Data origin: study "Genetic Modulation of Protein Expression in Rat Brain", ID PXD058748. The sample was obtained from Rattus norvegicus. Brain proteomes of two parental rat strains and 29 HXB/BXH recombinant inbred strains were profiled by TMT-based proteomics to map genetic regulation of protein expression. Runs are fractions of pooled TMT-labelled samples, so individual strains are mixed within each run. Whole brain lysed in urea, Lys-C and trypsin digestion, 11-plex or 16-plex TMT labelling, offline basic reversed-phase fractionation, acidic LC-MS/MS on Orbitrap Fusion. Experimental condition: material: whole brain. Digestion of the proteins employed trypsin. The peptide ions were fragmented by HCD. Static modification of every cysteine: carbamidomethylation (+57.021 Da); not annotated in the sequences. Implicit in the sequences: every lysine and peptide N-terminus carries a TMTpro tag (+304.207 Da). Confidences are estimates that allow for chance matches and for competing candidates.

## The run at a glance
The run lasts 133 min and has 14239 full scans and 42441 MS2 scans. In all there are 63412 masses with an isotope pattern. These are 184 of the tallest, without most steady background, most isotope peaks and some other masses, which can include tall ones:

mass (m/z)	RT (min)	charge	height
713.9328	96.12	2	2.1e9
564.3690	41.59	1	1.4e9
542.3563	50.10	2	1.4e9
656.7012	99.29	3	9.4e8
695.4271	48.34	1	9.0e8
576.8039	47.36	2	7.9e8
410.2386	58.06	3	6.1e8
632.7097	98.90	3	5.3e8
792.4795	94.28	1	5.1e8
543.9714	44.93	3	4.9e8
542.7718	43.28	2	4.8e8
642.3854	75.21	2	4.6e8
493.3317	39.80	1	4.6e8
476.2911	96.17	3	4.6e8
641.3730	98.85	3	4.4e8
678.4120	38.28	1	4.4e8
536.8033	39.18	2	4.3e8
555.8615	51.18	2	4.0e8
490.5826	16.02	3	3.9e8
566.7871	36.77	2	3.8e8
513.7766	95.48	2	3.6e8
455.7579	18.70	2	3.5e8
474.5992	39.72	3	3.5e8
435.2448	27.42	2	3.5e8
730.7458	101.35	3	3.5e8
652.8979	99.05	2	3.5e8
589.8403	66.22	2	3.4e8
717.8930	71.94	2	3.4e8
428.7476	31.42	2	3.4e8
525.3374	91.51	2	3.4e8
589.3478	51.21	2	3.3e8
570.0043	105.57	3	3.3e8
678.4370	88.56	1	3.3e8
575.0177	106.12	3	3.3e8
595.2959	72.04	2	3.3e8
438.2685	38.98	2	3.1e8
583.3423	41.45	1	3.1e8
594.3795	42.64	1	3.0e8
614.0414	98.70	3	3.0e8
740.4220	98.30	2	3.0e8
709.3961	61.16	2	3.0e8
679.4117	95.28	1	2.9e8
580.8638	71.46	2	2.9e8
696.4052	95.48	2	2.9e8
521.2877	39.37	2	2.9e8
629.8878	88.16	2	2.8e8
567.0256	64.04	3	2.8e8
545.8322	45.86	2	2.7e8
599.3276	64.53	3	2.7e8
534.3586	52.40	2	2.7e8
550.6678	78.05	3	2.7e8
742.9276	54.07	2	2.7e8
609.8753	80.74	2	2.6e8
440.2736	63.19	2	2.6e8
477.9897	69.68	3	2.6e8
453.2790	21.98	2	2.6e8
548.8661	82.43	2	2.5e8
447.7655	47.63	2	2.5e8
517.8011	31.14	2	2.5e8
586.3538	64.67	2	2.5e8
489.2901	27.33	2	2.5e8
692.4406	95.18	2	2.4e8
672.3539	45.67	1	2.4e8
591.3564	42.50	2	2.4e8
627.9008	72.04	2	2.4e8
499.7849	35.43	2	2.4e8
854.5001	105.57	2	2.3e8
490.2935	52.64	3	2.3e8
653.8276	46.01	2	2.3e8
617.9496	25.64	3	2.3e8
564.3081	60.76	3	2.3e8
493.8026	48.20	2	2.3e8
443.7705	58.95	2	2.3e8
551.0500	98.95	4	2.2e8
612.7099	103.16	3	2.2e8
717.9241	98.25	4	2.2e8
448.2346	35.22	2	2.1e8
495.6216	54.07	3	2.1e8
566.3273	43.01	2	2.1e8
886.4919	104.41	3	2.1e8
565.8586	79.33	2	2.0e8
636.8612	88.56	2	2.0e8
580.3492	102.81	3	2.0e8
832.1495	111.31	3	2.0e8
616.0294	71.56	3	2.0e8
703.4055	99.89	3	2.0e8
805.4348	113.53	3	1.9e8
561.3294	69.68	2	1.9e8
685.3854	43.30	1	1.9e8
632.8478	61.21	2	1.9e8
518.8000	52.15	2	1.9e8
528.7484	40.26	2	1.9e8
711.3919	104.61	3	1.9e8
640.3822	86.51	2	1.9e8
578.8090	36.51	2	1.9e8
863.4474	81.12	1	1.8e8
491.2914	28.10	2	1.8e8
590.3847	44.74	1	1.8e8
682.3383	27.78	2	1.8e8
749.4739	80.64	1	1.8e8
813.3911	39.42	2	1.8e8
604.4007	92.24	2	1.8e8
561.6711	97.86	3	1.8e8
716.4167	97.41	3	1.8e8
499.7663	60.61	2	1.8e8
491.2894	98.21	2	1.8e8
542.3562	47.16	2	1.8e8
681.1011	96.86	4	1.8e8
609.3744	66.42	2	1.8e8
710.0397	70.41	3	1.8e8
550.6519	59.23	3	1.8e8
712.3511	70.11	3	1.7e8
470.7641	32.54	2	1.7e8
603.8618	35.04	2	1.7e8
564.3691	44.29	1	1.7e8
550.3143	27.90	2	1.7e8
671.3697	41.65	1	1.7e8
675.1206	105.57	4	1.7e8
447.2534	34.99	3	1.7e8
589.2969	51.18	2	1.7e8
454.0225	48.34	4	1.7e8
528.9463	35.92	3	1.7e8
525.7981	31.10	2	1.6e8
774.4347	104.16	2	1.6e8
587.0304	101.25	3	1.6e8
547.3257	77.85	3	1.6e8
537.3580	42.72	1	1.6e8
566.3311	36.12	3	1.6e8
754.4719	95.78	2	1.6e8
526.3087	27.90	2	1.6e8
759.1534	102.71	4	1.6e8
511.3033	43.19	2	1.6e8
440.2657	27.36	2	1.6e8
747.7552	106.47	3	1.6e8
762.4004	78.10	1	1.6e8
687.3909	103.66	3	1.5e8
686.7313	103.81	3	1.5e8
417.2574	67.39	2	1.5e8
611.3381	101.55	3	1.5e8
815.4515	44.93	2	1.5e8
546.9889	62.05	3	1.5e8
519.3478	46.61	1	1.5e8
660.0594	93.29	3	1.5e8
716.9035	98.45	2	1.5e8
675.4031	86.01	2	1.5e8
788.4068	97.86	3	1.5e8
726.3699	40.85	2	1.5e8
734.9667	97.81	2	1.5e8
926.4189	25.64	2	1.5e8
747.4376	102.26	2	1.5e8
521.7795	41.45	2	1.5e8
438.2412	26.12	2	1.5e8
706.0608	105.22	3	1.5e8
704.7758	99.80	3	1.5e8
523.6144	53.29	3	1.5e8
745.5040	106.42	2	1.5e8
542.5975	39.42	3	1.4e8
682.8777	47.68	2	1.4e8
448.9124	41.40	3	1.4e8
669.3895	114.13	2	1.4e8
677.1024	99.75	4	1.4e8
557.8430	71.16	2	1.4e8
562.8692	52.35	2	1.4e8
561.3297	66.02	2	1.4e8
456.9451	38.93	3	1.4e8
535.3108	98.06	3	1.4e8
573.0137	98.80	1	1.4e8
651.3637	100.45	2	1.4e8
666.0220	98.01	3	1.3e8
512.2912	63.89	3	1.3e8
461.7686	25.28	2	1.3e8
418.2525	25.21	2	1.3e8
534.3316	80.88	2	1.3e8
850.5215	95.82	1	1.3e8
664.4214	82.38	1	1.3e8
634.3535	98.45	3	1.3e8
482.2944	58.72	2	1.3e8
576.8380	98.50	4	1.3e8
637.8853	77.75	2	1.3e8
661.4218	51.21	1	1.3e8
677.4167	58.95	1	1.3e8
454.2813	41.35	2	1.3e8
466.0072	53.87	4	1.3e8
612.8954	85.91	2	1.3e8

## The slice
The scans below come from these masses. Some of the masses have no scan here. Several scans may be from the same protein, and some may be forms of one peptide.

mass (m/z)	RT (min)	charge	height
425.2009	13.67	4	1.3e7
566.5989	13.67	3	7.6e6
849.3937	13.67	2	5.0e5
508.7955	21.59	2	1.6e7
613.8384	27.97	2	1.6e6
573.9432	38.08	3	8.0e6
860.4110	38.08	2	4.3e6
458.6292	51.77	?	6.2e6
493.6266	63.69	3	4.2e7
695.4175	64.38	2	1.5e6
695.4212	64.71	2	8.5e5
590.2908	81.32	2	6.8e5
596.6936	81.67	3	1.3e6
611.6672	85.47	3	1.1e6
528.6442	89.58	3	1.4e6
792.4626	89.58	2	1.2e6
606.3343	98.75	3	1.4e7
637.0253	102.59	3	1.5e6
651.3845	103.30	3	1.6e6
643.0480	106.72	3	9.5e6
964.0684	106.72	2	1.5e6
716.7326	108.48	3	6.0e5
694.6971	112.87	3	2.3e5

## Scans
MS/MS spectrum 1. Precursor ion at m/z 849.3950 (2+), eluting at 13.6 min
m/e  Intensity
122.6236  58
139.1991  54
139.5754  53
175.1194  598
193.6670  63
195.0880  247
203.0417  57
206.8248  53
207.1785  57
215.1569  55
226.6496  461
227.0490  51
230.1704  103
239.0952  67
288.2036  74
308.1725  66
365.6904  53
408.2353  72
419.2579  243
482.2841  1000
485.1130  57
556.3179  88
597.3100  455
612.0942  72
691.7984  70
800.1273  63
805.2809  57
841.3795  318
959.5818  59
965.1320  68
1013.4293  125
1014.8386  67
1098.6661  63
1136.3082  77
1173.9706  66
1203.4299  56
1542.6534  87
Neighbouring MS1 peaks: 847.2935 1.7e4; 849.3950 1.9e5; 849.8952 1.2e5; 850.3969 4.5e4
Best hit: NHEGDEDDGHIR [firm, 99%]
Fragment assignments:
175.1194 → y1
195.0880 → GH internal
288.2036 → y2
308.1725 → GHI internal
408.2353 → y3-NH3
419.2579 → b1
482.2841 → y4
556.3179 → b2
597.3100 → y5
841.3795 → y7
1013.4293 → y9

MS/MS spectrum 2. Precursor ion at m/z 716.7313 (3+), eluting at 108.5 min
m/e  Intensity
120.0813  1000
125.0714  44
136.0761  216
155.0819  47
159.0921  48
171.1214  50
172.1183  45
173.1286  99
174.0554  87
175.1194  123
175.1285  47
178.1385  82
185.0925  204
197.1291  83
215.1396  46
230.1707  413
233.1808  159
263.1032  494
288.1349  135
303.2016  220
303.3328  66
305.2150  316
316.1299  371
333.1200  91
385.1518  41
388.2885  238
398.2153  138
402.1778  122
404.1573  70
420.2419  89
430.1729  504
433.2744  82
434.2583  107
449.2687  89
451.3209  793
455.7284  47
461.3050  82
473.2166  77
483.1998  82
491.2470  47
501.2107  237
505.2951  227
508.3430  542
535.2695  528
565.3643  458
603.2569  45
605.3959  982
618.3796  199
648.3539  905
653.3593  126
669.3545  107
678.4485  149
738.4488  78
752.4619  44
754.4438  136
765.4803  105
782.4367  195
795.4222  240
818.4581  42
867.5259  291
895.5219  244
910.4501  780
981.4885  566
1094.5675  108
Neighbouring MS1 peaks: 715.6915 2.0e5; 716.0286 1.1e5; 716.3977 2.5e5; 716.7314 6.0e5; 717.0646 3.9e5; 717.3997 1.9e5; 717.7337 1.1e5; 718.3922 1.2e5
Best hit: DDLFDALTTSSLNK [firm, 99%]
Fragment assignments:
120.0813 → F immonium
305.2150 → tag ion
420.2419 → b1
451.3209 → y1
535.2695 → b2
565.3643 → y2
648.3539 → b3
678.4485 → y3
765.4803 → y4
795.4222 → b4
910.4501 → b5
981.4885 → b6
1094.5675 → b7

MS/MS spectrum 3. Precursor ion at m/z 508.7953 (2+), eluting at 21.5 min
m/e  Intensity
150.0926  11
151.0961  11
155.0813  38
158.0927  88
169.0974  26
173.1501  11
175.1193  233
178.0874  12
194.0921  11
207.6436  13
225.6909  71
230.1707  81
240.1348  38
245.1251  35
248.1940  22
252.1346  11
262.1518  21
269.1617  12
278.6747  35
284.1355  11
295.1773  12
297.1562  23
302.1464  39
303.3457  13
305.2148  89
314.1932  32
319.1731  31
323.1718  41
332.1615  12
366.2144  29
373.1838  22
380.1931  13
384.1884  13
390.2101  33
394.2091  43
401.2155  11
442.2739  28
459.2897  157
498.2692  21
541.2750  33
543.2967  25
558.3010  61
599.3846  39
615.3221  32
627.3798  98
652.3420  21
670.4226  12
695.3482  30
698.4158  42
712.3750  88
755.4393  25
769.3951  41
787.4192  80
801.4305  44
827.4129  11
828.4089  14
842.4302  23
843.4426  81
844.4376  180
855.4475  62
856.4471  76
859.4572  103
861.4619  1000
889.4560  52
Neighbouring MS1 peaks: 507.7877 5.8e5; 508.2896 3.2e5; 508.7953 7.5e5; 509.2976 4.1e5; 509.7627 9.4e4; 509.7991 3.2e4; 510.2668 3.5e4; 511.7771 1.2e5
Best hit: PGPAAGSR [good, 90%]
Fragment assignments:
158.0927 → y1-NH3
175.1193 → y1
240.1348 → PAA internal
245.1251 → y2-NH3
262.1518 → y2
297.1562 → GPAA internal
302.1464 → y3-NH3
305.2148 → tag ion
319.1731 → y3
373.1838 → y4-NH3
384.1884 → PAAGS internal
390.2101 → y4
459.2897 → b2
541.2750 → y6-NH3
558.3010 → y6
599.3846 → a4
615.3221 → y7
627.3798 → b4
670.4226 → a5
698.4158 → b5
755.4393 → b6

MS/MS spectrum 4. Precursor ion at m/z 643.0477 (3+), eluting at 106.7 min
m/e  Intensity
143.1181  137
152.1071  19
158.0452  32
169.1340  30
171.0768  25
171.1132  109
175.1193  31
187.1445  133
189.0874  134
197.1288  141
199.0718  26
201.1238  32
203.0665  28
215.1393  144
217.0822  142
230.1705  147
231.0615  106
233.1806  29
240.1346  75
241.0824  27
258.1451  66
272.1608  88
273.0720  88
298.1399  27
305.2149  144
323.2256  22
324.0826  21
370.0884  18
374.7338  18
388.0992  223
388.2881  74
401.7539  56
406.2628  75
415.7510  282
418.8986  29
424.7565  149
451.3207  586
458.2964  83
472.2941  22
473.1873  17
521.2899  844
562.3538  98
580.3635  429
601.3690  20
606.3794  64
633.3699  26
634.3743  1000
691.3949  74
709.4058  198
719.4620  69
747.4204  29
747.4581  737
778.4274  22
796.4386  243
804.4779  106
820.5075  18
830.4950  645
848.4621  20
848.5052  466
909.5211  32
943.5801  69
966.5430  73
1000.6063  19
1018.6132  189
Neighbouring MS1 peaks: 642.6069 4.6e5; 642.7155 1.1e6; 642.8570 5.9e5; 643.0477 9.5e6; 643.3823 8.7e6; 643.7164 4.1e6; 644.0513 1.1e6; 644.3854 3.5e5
Best hit: TDLLTLGLSEEK [firm, 99%]
Fragment assignments:
143.1181 → LG-CO internal
171.1132 → LG internal
187.1445 → LT-CO internal
189.0874 → SE-CO internal
197.1288 → LT-H2O internal
199.0718 → SE-H2O internal
201.1238 → LS internal
215.1393 → LT internal
217.0822 → SE internal
240.1346 → GLS-H2O internal
258.1451 → GLS internal
272.1608 → TLG internal
305.2149 → tag ion
406.2628 → b1
451.3207 → y1
521.2899 → b2
562.3538 → y2-H2O
580.3635 → y2
606.3794 → a3
634.3743 → b3
691.3949 → y3-H2O
709.4058 → y3
719.4620 → a4
747.4581 → b4
778.4274 → y4-H2O
796.4386 → y4
820.5075 → a5
830.4950 → b5-H2O
848.5052 → b5
909.5211 → y5
943.5801 → b6-H2O
966.5430 → y6
1000.6063 → b7-H2O
1018.6132 → b7

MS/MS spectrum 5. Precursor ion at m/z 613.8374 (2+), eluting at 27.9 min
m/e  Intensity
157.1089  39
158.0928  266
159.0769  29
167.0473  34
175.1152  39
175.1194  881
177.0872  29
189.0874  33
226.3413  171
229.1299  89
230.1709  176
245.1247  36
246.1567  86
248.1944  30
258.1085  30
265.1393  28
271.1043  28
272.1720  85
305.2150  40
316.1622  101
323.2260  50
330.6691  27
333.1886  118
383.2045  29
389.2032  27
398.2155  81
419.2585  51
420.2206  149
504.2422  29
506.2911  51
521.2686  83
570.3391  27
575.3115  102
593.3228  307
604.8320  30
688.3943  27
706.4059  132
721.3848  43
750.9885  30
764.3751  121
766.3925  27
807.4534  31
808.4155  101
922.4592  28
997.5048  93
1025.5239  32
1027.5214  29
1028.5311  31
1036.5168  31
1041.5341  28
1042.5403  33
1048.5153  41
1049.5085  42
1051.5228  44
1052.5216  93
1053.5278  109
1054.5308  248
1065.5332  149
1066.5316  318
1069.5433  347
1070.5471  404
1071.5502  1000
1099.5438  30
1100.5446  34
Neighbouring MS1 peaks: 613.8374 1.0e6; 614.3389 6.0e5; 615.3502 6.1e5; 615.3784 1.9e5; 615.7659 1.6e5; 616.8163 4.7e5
Best hit: NSSITSSAR [firm, 99%]
Fragment assignments:
157.1089 → y1-H2O
158.0928 → y1-NH3
175.1194 → y1
229.1299 → y2-NH3
246.1567 → y2
305.2150 → tag ion
316.1622 → y3-NH3
333.1886 → y3
389.2032 → SSIT internal
419.2585 → b1
420.2206 → y4
504.2422 → y5-NH3
506.2911 → b2
521.2686 → y5
575.3115 → b3-H2O
593.3228 → b3
604.8320 → p-H2O++
688.3943 → b4-H2O
706.4059 → b4
721.3848 → y7
807.4534 → b5
808.4155 → y8

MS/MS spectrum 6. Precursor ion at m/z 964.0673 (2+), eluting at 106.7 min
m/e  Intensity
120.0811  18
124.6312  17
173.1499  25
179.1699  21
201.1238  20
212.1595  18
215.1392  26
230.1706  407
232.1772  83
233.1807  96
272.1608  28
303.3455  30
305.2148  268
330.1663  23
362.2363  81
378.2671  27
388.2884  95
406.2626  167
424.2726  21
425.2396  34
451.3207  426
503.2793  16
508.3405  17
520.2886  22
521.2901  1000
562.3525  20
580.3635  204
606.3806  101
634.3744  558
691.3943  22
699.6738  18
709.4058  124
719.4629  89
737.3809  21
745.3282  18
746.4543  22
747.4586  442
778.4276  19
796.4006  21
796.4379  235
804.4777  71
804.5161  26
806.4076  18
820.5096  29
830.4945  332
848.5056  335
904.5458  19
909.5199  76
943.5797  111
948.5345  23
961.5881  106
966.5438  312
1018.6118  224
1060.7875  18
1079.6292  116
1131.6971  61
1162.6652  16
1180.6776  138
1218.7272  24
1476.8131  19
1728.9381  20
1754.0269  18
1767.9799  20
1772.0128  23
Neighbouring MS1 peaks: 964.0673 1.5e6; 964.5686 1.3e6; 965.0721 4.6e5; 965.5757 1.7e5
Same neutral mass as scan 4, in a different charge state and at about the same time. Recurring here: scan 4's b5, b7, y1, y2, y3, y4, y5 and y6.
Best hit: TDLLTLGLSEEK [firm, 99%]
Fragment assignments:
201.1238 → LS internal
215.1392 → LT internal
272.1608 → TLG internal
305.2148 → tag ion
330.1663 → LSE internal
378.2671 → a1
406.2626 → b1
451.3207 → y1
503.2793 → b2-H2O
521.2901 → b2
562.3525 → y2-H2O
580.3635 → y2
606.3806 → a3
634.3744 → b3
691.3943 → y3-H2O
709.4058 → y3
719.4629 → a4
747.4586 → b4
778.4276 → y4-H2O
796.4379 → y4
820.5096 → a5
830.4945 → b5-H2O
848.5056 → b5
909.5199 → y5
943.5797 → b6-H2O
948.5345 → y6-H2O
961.5881 → b6
966.5438 → y6
1018.6118 → b7
1079.6292 → y7
1131.6971 → b8
1162.6652 → y8-H2O
1180.6776 → y8
1218.7272 → b9
1476.8131 → b11

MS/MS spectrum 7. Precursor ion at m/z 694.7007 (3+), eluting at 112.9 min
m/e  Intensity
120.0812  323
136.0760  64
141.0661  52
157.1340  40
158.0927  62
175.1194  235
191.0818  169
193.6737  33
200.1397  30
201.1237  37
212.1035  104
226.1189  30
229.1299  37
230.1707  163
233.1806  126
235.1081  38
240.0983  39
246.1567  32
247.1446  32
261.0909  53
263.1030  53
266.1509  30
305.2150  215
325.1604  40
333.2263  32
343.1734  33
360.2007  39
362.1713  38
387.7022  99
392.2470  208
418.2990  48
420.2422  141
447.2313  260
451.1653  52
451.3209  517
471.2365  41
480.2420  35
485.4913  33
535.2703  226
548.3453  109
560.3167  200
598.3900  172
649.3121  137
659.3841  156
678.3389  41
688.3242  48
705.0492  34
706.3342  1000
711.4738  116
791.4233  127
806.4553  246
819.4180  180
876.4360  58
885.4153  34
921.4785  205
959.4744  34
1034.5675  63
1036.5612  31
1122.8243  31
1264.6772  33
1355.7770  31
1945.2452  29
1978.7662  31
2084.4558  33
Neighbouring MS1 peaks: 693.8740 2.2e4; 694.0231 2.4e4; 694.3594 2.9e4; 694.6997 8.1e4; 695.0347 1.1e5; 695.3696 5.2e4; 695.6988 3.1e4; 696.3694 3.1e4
Best hit: DDNGIGTAIDFVLSNAR [firm, 99%]
Fragment assignments:
120.0812 → F immonium
158.0927 → y1-NH3
175.1194 → y1
201.1237 → LS internal
229.1299 → y2-NH3
235.1081 → DF-CO internal
246.1567 → y2
247.1446 → FV internal
263.1030 → DF internal
305.2150 → tag ion
343.1734 → y3-NH3
360.2007 → y3
362.1713 → DFV internal
392.2470 → a1
420.2422 → b1
447.2313 → y4
535.2703 → b2
560.3167 → y5
649.3121 → b3
659.3841 → y6
678.3389 → a4
688.3242 → b4-H2O
706.3342 → b4
791.4233 → a5
806.4553 → y7
819.4180 → b5
876.4360 → b6
921.4785 → y8
959.4744 → b7-H2O
1034.5675 → y9

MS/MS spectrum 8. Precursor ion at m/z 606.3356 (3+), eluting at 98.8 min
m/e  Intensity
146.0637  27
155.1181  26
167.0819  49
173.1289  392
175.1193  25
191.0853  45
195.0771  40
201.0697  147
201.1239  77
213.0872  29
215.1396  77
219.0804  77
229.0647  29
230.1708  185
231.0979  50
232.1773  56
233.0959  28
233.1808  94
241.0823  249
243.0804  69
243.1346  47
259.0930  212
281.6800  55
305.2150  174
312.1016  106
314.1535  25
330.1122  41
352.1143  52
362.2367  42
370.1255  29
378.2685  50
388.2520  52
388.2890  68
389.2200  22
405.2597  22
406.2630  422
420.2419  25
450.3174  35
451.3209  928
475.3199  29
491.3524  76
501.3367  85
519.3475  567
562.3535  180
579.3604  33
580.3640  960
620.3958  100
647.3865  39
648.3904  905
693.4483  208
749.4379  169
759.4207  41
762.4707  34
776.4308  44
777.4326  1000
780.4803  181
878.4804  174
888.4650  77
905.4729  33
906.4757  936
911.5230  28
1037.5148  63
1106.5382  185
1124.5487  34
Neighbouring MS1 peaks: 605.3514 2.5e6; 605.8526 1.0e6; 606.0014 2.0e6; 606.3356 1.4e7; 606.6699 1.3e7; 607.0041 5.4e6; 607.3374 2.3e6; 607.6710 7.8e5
Best hit: TLEEEMSLEK [firm, 99%]
Fragment assignments:
173.1289 → SL-CO internal
191.0853 → MS-CO internal
201.0697 → MS-H2O internal
201.1239 → SL internal
215.1396 → LE-CO internal
219.0804 → MS internal
231.0979 → EE-CO internal
241.0823 → EE-H2O internal
243.1346 → LE internal
259.0930 → EE internal
281.6800 → y2-H2O++
305.2150 → tag ion
378.2685 → a1
406.2630 → b1
451.3209 → y1
491.3524 → a2
501.3367 → b2-H2O
519.3475 → b2
562.3535 → y2-H2O
580.3640 → y2
620.3958 → a3
648.3904 → b3
693.4483 → y3
749.4379 → a4
759.4207 → b4-H2O
762.4707 → y4-H2O
777.4326 → b4
780.4803 → y4
878.4804 → a5
888.4650 → b5-H2O
906.4757 → b5
911.5230 → y5
1037.5148 → b6
1106.5382 → b7-H2O
1124.5487 → b7

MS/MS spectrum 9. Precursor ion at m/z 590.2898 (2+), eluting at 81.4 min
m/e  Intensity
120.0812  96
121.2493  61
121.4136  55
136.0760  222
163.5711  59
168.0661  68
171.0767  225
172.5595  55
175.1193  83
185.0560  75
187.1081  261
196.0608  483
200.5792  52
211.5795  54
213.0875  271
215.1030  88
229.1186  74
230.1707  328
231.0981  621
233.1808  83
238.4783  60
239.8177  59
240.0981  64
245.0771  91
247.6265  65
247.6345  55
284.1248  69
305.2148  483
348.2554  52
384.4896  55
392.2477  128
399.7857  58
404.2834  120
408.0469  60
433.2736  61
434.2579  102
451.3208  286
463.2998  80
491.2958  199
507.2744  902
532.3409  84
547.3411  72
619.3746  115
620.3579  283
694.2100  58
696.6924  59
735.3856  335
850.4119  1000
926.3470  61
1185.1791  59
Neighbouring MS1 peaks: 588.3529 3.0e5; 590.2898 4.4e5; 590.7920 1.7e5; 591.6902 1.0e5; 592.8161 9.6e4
Best hit: SDLDDVDP [firm, 98%]
Fragment assignments:
187.1081 → DV-CO internal
213.0875 → y2-H2O
215.1030 → DV internal
229.1186 → DL internal
231.0981 → y2
305.2148 → tag ion
392.2477 → b1
507.2744 → b2
620.3579 → b3
735.3856 → b4
850.4119 → b5

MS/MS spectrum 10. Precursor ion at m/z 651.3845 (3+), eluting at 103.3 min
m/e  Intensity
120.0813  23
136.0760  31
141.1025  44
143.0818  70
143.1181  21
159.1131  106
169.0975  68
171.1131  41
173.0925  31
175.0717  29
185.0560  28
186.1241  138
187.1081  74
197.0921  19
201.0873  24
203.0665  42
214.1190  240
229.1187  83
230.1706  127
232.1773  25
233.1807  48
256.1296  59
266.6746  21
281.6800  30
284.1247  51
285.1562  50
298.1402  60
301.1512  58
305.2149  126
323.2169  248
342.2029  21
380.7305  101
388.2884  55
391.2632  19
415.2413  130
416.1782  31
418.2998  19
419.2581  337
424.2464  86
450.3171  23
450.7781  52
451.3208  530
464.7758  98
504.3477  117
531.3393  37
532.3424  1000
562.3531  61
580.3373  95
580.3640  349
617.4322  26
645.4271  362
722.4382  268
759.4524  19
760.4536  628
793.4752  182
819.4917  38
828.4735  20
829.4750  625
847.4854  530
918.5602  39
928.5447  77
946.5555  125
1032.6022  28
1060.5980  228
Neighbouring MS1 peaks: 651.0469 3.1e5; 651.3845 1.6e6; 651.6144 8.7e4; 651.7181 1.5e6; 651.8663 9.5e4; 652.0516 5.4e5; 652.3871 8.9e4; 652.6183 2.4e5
Best hit: NILDSVNVAAAEK [firm, 99%]
Fragment assignments:
143.0818 → AA internal
143.1181 → VA-CO internal
159.1131 → SV-CO internal
169.0975 → SV-H2O internal
171.1131 → VA internal
173.0925 → AE-CO internal
175.0717 → DS-CO internal
185.0560 → DS-H2O internal
186.1241 → VN-CO internal
187.1081 → SV internal
201.0873 → AE internal
203.0665 → DS internal
214.1190 → VN internal
229.1187 → LD internal
281.6800 → y2-H2O++
285.1562 → NVA internal
301.1512 → SVN internal
305.2149 → tag ion
342.2029 → ILD internal
391.2632 → a1
416.1782 → DSVN internal
419.2581 → b1
451.3208 → y1
504.3477 → a2
532.3424 → b2
562.3531 → y2-H2O
580.3640 → y2
617.4322 → a3
645.4271 → b3
722.4382 → y4
760.4536 → b4
793.4752 → y5
819.4917 → a5
829.4750 → b5-H2O
847.4854 → b5
918.5602 → a6
928.5447 → b6-H2O
946.5555 → b6
1032.6022 → a7
1060.5980 → b7

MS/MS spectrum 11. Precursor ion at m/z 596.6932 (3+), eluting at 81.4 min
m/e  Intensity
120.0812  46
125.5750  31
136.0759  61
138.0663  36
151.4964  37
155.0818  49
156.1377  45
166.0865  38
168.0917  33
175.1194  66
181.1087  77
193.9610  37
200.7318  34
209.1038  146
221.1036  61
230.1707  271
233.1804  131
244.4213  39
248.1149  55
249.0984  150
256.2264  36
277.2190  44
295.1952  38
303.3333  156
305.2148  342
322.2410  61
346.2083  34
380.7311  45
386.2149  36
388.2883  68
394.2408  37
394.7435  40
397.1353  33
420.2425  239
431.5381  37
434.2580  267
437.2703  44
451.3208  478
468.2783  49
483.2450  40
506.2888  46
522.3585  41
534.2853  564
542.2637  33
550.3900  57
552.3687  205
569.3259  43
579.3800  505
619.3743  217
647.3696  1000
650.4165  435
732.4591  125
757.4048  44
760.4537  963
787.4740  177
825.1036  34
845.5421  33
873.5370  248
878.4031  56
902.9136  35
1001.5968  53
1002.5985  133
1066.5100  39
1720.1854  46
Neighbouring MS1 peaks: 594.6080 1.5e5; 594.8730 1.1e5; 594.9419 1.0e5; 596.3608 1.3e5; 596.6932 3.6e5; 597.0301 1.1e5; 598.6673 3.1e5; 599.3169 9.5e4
Best hit: DNLLIQHAGAK [firm, 99%]
Fragment assignments:
181.1087 → HA-CO internal
209.1038 → HA internal
305.2148 → tag ion
394.2408 → y5++
420.2425 → b1
451.3208 → y1
506.2888 → a2
522.3585 → y2
534.2853 → b2
579.3800 → y3
619.3743 → a3
647.3696 → b3
650.4165 → y4
732.4591 → a4
760.4537 → b4
787.4740 → y5
845.5421 → a5
873.5370 → b5
1001.5968 → b6

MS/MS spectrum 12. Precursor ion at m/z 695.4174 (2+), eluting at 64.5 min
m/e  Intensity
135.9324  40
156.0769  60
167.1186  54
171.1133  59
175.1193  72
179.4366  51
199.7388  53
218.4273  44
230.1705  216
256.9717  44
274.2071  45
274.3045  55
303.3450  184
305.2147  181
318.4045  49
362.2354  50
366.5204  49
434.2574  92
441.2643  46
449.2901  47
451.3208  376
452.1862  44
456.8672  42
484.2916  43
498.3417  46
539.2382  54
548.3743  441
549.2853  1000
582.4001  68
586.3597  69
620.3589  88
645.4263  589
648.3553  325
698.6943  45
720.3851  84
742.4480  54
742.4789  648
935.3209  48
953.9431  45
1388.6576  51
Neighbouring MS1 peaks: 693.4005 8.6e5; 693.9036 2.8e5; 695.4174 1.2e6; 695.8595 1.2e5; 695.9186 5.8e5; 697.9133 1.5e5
Best hit: EDVPPPK [good, 85%]; else other [speculative, 15%]
Fragment assignments:
305.2147 → tag ion
434.2574 → b1
451.3208 → y1
548.3743 → y2
549.2853 → b2
620.3589 → a3
645.4263 → y3
648.3553 → b3
742.4789 → y4

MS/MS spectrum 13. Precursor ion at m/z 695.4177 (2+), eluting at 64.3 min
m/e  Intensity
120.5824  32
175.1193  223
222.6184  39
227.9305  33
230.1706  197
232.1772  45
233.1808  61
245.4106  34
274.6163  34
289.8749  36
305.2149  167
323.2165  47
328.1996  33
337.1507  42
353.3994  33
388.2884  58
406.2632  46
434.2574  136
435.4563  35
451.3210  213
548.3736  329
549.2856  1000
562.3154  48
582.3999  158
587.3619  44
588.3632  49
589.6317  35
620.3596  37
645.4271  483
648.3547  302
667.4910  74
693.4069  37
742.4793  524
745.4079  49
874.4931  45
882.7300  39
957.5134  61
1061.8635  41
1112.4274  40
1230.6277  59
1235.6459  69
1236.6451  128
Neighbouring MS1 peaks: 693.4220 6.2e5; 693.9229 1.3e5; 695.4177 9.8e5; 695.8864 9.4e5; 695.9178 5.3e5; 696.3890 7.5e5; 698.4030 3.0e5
The same precursor as scan 12 and at about the same time. Recurring here: scan 12's b1, b2, b3, y1, y2, y3 and y4.
Best hit: EDVPPPK [good, 90%]
Fragment assignments:
305.2149 → tag ion
406.2632 → a1
434.2574 → b1
451.3210 → y1
548.3736 → y2
549.2856 → b2
620.3596 → a3
645.4271 → y3
648.3547 → b3
742.4793 → y4
745.4079 → b4

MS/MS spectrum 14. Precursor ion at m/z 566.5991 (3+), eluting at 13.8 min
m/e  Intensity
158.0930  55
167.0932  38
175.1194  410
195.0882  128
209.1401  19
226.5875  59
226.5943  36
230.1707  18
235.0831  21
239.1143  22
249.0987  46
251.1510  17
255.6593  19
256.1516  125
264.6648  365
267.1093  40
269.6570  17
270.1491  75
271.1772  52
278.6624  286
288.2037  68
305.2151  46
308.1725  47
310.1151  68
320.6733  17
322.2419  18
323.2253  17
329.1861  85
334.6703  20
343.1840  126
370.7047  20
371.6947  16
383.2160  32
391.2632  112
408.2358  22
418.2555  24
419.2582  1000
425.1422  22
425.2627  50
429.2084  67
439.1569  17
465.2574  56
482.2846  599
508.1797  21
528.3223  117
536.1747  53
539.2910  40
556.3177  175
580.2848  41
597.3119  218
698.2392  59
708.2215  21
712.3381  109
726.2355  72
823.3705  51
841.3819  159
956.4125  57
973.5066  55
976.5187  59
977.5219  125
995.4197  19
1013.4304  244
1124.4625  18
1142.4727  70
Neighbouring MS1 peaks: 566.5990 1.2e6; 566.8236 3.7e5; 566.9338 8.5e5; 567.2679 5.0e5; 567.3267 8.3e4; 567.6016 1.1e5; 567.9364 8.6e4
Same neutral mass as scan 1, at another charge and at about the same time. Recurring here: scan 1's b1, b2, y1, y2, y4, y5, y7 and y9.
Best hit: NHEGDEDDGHIR [firm, 99%]
Fragment assignments:
158.0930 → y1-NH3
167.0932 → GH-CO internal
175.1194 → y1
195.0882 → GH internal
239.1143 → HE-CO internal
249.0987 → HE-H2O internal
251.1510 → HI internal
267.1093 → HE internal
269.6570 → b2-H2O++
270.1491 → b2-NH3++
271.1772 → y2-NH3
278.6624 → b2++
288.2037 → y2
305.2151 → tag ion
308.1725 → GHI internal
310.1151 → DGH internal
334.6703 → b3-NH3++
343.1840 → b3++
371.6947 → b4++
391.2632 → a1
408.2358 → y3-NH3
419.2582 → b1
425.1422 → DDGH internal
425.2627 → y3
429.2084 → b5++
439.1569 → HEGD internal
465.2574 → y4-NH3
482.2846 → y4
528.3223 → a2
539.2910 → b2-NH3
556.3177 → b2
580.2848 → y5-NH3
597.3119 → y5
712.3381 → y6
823.3705 → y7-H2O
841.3819 → y7
956.4125 → y8
995.4197 → y9-H2O
1013.4304 → y9
1124.4625 → y10-H2O
1142.4727 → y10

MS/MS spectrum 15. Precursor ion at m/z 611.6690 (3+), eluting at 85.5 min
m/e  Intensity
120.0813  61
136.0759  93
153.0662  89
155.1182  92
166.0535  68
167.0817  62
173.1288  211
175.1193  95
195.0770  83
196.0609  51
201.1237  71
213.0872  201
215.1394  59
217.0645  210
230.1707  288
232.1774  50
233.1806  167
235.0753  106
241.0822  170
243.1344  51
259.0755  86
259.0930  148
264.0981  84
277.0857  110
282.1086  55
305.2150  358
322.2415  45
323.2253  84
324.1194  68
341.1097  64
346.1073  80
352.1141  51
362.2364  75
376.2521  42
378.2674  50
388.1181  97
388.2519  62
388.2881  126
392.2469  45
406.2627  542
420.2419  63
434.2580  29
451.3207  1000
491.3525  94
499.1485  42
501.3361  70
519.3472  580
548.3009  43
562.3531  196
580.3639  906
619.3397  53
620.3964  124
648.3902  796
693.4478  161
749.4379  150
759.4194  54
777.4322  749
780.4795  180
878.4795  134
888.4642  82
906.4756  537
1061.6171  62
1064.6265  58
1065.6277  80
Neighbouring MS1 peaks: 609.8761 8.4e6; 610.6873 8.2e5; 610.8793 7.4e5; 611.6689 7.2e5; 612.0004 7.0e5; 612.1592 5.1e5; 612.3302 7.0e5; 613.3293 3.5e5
Compared with scan 8, the neutral mass is about 16.00 Da heavier. The peaks in common include that scan's b2, b3, b4, b5, y1, y2, y3 and y4.
Best hit: TLEEEM[Oxidation]SLEK [firm, 99%]
Fragment assignments:
173.1288 → SL-CO internal
201.1237 → SL internal
215.1394 → LE-CO internal
217.0645 → M[Oxidation]S-H2O internal
235.0753 → M[Oxidation]S internal
241.0822 → EE-H2O internal
243.1344 → LE internal
259.0755 → EM[Oxidation]-H2O internal
259.0930 → EE internal
277.0857 → EM[Oxidation] internal
305.2150 → tag ion
378.2674 → a1
406.2627 → b1
451.3207 → y1
491.3525 → a2
501.3361 → b2-H2O
519.3472 → b2
562.3531 → y2-H2O
580.3639 → y2
620.3964 → a3
648.3902 → b3
693.4478 → y3
749.4379 → a4
759.4194 → b4-H2O
777.4322 → b4
780.4795 → y4
878.4795 → a5
888.4642 → b5-H2O
906.4756 → b5

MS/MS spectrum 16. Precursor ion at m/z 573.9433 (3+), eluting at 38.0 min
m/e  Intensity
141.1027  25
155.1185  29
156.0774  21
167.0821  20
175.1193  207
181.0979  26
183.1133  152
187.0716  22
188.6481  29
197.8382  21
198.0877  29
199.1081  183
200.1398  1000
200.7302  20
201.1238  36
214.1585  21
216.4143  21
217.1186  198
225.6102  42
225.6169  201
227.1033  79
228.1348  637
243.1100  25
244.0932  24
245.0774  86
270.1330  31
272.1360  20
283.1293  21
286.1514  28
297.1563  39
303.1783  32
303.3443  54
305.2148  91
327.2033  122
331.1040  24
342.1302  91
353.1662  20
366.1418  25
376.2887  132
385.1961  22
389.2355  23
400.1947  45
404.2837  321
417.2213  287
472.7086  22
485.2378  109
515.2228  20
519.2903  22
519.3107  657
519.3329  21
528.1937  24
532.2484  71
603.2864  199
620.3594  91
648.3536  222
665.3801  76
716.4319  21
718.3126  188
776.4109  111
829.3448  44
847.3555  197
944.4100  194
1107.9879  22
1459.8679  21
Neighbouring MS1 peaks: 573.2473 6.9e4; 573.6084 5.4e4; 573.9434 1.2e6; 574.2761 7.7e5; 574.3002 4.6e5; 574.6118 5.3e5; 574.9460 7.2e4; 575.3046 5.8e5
Best hit: VDEQPEDADNQR [firm, 99%]
Fragment assignments:
175.1193 → y1
187.0716 → DA internal
199.1081 → PE-CO internal
227.1033 → PE internal
243.1100 → NQ internal
245.0774 → DE internal
286.1514 → y2-NH3
303.1783 → y2
305.2148 → tag ion
342.1302 → PED internal
376.2887 → a1
400.1947 → y3-NH3
404.2837 → b1
417.2213 → y3
472.7086 → y8++
515.2228 → y4-NH3
519.3107 → b2
528.1937 → PEDAD internal
532.2484 → y4
603.2864 → y5
620.3594 → a3
648.3536 → b3
718.3126 → y6
776.4109 → b4
829.3448 → y7-H2O
847.3555 → y7
944.4100 → y8

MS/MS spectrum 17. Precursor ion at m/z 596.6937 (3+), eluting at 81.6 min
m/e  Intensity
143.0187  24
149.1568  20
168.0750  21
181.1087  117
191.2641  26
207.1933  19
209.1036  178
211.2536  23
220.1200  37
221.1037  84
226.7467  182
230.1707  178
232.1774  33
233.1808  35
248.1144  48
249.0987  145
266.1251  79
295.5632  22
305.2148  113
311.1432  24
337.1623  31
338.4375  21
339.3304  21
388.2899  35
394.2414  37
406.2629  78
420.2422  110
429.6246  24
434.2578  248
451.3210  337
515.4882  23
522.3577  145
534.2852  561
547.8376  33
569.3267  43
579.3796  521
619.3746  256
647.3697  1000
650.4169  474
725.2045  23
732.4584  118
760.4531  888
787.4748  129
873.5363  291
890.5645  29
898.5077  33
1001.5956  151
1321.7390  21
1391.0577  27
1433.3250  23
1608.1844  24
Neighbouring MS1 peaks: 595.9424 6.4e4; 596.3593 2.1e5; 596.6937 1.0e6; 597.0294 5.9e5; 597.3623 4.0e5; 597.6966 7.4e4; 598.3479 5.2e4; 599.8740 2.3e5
Same precursor as scan 11 and at about the same time. Shared peaks include scan 11's b5, b6, y1, y2, y3, y4, y5 and y5++.
Best hit: DNLLIQHAGAK [firm, 99%]
Fragment assignments:
181.1087 → HA-CO internal
209.1036 → HA internal
266.1251 → QH internal
305.2148 → tag ion
337.1623 → QHA internal
394.2414 → y5++
420.2422 → b1
451.3210 → y1
522.3577 → y2
534.2852 → b2
579.3796 → y3
619.3746 → a3
647.3697 → b3
650.4169 → y4
732.4584 → a4
760.4531 → b4
787.4748 → y5
873.5363 → b5
898.5077 → y6-NH3
1001.5956 → b6

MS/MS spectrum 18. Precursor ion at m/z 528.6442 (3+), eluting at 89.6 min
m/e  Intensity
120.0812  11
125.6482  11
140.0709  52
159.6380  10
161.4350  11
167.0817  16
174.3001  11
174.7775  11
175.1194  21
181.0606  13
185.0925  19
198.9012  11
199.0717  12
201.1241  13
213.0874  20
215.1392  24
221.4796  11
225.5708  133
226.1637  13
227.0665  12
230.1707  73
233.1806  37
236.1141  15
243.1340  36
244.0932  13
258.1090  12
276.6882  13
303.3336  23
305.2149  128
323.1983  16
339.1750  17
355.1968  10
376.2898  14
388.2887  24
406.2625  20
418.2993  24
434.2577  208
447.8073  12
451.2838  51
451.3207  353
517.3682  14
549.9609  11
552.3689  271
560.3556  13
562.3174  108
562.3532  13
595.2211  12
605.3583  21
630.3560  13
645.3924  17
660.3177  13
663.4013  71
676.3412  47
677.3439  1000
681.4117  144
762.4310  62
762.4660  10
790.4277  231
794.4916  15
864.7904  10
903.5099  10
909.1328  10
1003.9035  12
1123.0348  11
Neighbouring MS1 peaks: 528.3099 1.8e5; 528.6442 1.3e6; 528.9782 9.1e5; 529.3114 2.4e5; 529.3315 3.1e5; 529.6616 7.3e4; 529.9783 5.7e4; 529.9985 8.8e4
Best hit: EQDLLETK [firm, 99%]
Fragment assignments:
215.1392 → LE-CO internal
226.1637 → y1++
243.1340 → LE internal
244.0932 → QD internal
276.6882 → y2++
305.2149 → tag ion
406.2625 → a1
434.2577 → b1
451.3207 → y1
552.3689 → y2
562.3174 → b2
660.3177 → b3-NH3
663.4013 → y3-H2O
677.3439 → b3
681.4117 → y3
762.4310 → a4
790.4277 → b4
794.4916 → y4
903.5099 → b5

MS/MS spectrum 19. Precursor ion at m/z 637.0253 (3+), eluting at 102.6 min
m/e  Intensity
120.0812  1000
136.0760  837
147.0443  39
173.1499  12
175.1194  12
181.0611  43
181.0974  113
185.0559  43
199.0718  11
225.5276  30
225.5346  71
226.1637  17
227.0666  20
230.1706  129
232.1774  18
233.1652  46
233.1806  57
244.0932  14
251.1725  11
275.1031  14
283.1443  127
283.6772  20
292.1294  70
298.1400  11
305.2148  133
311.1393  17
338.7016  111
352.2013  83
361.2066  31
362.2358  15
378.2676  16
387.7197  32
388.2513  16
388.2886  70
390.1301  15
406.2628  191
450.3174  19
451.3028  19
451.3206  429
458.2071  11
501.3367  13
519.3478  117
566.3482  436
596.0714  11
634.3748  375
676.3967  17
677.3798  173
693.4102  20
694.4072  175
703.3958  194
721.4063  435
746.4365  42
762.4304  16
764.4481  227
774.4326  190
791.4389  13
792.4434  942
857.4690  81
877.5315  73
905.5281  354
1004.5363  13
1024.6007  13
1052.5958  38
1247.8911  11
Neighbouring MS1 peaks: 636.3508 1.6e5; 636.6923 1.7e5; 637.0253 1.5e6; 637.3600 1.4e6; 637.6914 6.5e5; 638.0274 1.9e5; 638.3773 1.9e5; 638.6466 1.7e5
Best hit: TLDSALFYQDK [firm, 99%]
Fragment assignments:
120.0812 → F immonium
136.0760 → Y immonium
226.1637 → y1++
244.0932 → QD internal
283.1443 → FY-CO internal
283.6772 → y2++
292.1294 → YQ internal
305.2148 → tag ion
311.1393 → FY internal
338.7016 → y3-H2O++
378.2676 → a1
406.2628 → b1
451.3206 → y1
501.3367 → b2-H2O
519.3478 → b2
566.3482 → y2
634.3748 → b3
676.3967 → y3-H2O
677.3798 → y3-NH3
693.4102 → a4
694.4072 → y3
703.3958 → b4-H2O
721.4063 → b4
764.4481 → a5
774.4326 → b5-H2O
792.4434 → b5
857.4690 → y4
877.5315 → a6
905.5281 → b6
1004.5363 → y5
1024.6007 → a7
1052.5958 → b7

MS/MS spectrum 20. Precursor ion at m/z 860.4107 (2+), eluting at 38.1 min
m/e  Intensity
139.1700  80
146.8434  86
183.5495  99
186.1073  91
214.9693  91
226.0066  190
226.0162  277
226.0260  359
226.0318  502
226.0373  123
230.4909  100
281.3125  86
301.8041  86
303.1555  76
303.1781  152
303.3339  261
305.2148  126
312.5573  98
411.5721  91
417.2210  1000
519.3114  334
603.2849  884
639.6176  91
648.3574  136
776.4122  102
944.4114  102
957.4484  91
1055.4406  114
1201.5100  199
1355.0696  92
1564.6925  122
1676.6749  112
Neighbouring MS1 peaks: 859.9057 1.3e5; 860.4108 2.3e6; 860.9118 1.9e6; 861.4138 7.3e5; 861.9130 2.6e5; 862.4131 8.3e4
Same neutral mass as scan 16, in a different charge state and at about the same time. Recurring here: scan 16's b2, b3, b4, y2, y3, y5 and y8.
Best hit: VDEQPEDADNQR [firm, 99%]
Fragment assignments:
303.1781 → y2
305.2148 → tag ion
417.2210 → y3
519.3114 → b2
603.2849 → y5
648.3574 → b3
776.4122 → b4
944.4114 → y8
1055.4406 → y9-NH3
1201.5100 → y10

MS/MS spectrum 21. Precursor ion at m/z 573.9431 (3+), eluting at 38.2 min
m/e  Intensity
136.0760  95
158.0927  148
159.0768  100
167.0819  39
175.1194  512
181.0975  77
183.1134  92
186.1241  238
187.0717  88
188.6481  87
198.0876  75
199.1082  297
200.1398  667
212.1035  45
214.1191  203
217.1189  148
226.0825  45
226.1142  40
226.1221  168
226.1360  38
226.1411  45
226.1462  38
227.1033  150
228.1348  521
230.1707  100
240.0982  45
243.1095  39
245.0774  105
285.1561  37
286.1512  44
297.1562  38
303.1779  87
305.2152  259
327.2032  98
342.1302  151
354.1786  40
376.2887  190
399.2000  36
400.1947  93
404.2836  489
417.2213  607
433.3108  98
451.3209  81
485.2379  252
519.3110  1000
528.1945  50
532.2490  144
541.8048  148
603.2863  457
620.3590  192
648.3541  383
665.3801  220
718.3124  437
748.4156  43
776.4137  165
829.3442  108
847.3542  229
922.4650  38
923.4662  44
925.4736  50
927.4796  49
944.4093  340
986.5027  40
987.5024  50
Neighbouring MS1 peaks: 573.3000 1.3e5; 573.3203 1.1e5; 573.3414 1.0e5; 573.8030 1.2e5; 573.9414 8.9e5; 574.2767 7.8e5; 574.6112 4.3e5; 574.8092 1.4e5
The same precursor as scan 16 and at about the same time. Recurring here: that scan's y1, y2, y3, y4, y5, y6, y7 and y8.
Best hit: VDEQPEDADNQR [firm, 99%]
Fragment assignments:
158.0927 → y1-NH3
159.0768 → DA-CO internal
175.1194 → y1
187.0717 → DA internal
199.1082 → PE-CO internal
227.1033 → PE internal
243.1095 → NQ internal
245.0774 → DE internal
286.1512 → y2-NH3
303.1779 → y2
305.2152 → tag ion
342.1302 → PED internal
376.2887 → a1
400.1947 → y3-NH3
404.2836 → b1
417.2213 → y3
519.3110 → b2
528.1945 → PEDAD internal
532.2490 → y4
603.2863 → y5
620.3590 → a3
648.3541 → b3
718.3124 → y6
748.4156 → a4
776.4137 → b4
829.3442 → y7-H2O
847.3542 → y7
944.4093 → y8

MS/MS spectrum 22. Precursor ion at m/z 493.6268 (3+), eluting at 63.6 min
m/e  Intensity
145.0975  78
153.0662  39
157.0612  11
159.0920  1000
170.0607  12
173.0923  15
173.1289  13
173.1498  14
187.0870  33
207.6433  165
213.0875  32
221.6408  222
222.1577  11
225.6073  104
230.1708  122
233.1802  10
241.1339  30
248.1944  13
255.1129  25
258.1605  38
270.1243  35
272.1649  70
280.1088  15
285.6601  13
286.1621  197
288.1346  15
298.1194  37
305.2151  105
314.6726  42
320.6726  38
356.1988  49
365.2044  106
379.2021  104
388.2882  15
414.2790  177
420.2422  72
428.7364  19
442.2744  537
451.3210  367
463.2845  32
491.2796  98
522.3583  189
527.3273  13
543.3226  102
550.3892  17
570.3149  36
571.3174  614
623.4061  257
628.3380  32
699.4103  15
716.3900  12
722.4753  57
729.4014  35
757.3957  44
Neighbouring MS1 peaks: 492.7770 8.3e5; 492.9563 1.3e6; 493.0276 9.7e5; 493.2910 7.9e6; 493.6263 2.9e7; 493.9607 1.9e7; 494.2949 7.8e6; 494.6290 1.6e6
Best hit: HEWVTAK [firm, 99%]
Fragment assignments:
145.0975 → TA-CO internal
159.0920 → W immonium
173.0923 → TA internal
221.6408 → b1++
286.1621 → b2++
305.2151 → tag ion
379.2021 → b3++
414.2790 → a1
428.7364 → b4++
442.2744 → b1
451.3210 → y1
522.3583 → y2
543.3226 → a2
571.3174 → b2
623.4061 → y3
722.4753 → y4
729.4014 → a3
757.3957 → b3

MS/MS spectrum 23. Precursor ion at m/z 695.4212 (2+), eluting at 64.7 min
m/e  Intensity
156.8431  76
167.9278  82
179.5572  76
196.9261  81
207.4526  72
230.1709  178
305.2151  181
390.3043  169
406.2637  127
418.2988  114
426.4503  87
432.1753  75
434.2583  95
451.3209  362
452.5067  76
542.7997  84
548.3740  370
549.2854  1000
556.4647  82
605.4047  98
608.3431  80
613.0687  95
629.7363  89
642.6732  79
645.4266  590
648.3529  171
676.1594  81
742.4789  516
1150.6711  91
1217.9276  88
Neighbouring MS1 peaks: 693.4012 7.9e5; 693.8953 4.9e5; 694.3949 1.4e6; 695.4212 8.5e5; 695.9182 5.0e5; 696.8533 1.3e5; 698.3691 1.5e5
The same precursor as scan 13 and at about the same time. Shared peaks include that scan's b1, b2, b3, y1, y2, y3 and y4.
Best hit: EDVPPPK [good, 85%]; else other [speculative, 15%]
Fragment assignments:
305.2151 → tag ion
406.2637 → a1
434.2583 → b1
451.3209 → y1
548.3740 → y2
549.2854 → b2
645.4266 → y3
648.3529 → b3
742.4789 → y4

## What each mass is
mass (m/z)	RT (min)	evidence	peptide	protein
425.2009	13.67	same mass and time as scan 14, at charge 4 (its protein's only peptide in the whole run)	NHEGDEDDGHIR	Stub1 (rests on one peptide)
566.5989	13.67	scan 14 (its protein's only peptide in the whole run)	NHEGDEDDGHIR	Stub1 (rests on one peptide)
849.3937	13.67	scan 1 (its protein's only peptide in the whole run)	NHEGDEDDGHIR	Stub1 (rests on one peptide)
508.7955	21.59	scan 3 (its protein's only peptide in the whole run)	PGPAAGSR	Csnk2a2 (rests on one peptide)
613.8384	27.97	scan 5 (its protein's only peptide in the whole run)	NSSITSSAR	Mad1l1 (rests on one peptide)
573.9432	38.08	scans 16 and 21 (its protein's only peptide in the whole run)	VDEQPEDADNQR	Cacna1b (rests on one peptide)
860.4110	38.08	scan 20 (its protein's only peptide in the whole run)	VDEQPEDADNQR	Cacna1b (rests on one peptide)
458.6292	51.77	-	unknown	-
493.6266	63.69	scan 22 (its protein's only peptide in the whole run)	HEWVTAK	Gcsh (rests on one peptide)
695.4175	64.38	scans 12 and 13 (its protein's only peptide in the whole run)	EDVPPPK	Cxadr (rests on one peptide)
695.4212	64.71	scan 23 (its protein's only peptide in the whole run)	EDVPPPK	Cxadr (rests on one peptide)
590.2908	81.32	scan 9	SDLDDVDP	Usp24
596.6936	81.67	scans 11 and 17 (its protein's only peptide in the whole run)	DNLLIQHAGAK	Arhgef10l (rests on one peptide)
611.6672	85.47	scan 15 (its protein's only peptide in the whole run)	TLEEEM[Oxidation]SLEK	Synj1 (rests on one peptide)
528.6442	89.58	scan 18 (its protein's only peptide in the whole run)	EQDLLETK	Lzts1 (rests on one peptide)
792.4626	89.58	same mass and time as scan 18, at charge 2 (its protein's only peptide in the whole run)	EQDLLETK	Lzts1 (rests on one peptide)
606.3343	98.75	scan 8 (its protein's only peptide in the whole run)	TLEEEMSLEK	Synj1 (rests on one peptide)
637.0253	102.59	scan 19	TLDSALFYQDK	Usp24
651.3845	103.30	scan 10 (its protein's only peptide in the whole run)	NILDSVNVAAAEK	Mfn1 (rests on one peptide)
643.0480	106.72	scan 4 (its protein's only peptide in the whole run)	TDLLTLGLSEEK	Commd7 (rests on one peptide)
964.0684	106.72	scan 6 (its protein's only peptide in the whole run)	TDLLTLGLSEEK	Commd7 (rests on one peptide)
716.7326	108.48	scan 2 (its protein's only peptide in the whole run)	DDLFDALTTSSLNK	Top1mt (rests on one peptide)
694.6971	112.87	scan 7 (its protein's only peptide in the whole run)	DDNGIGTAIDFVLSNAR	Mief1 (rests on one peptide)

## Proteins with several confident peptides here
- Scans 9 and 19: 2 peptides of ubiquitinyl hydrolase 1 (Usp24, A0A8I6A2B7). These scans cover residues 2262-2272 and 2630-2637 of its 2637 residues.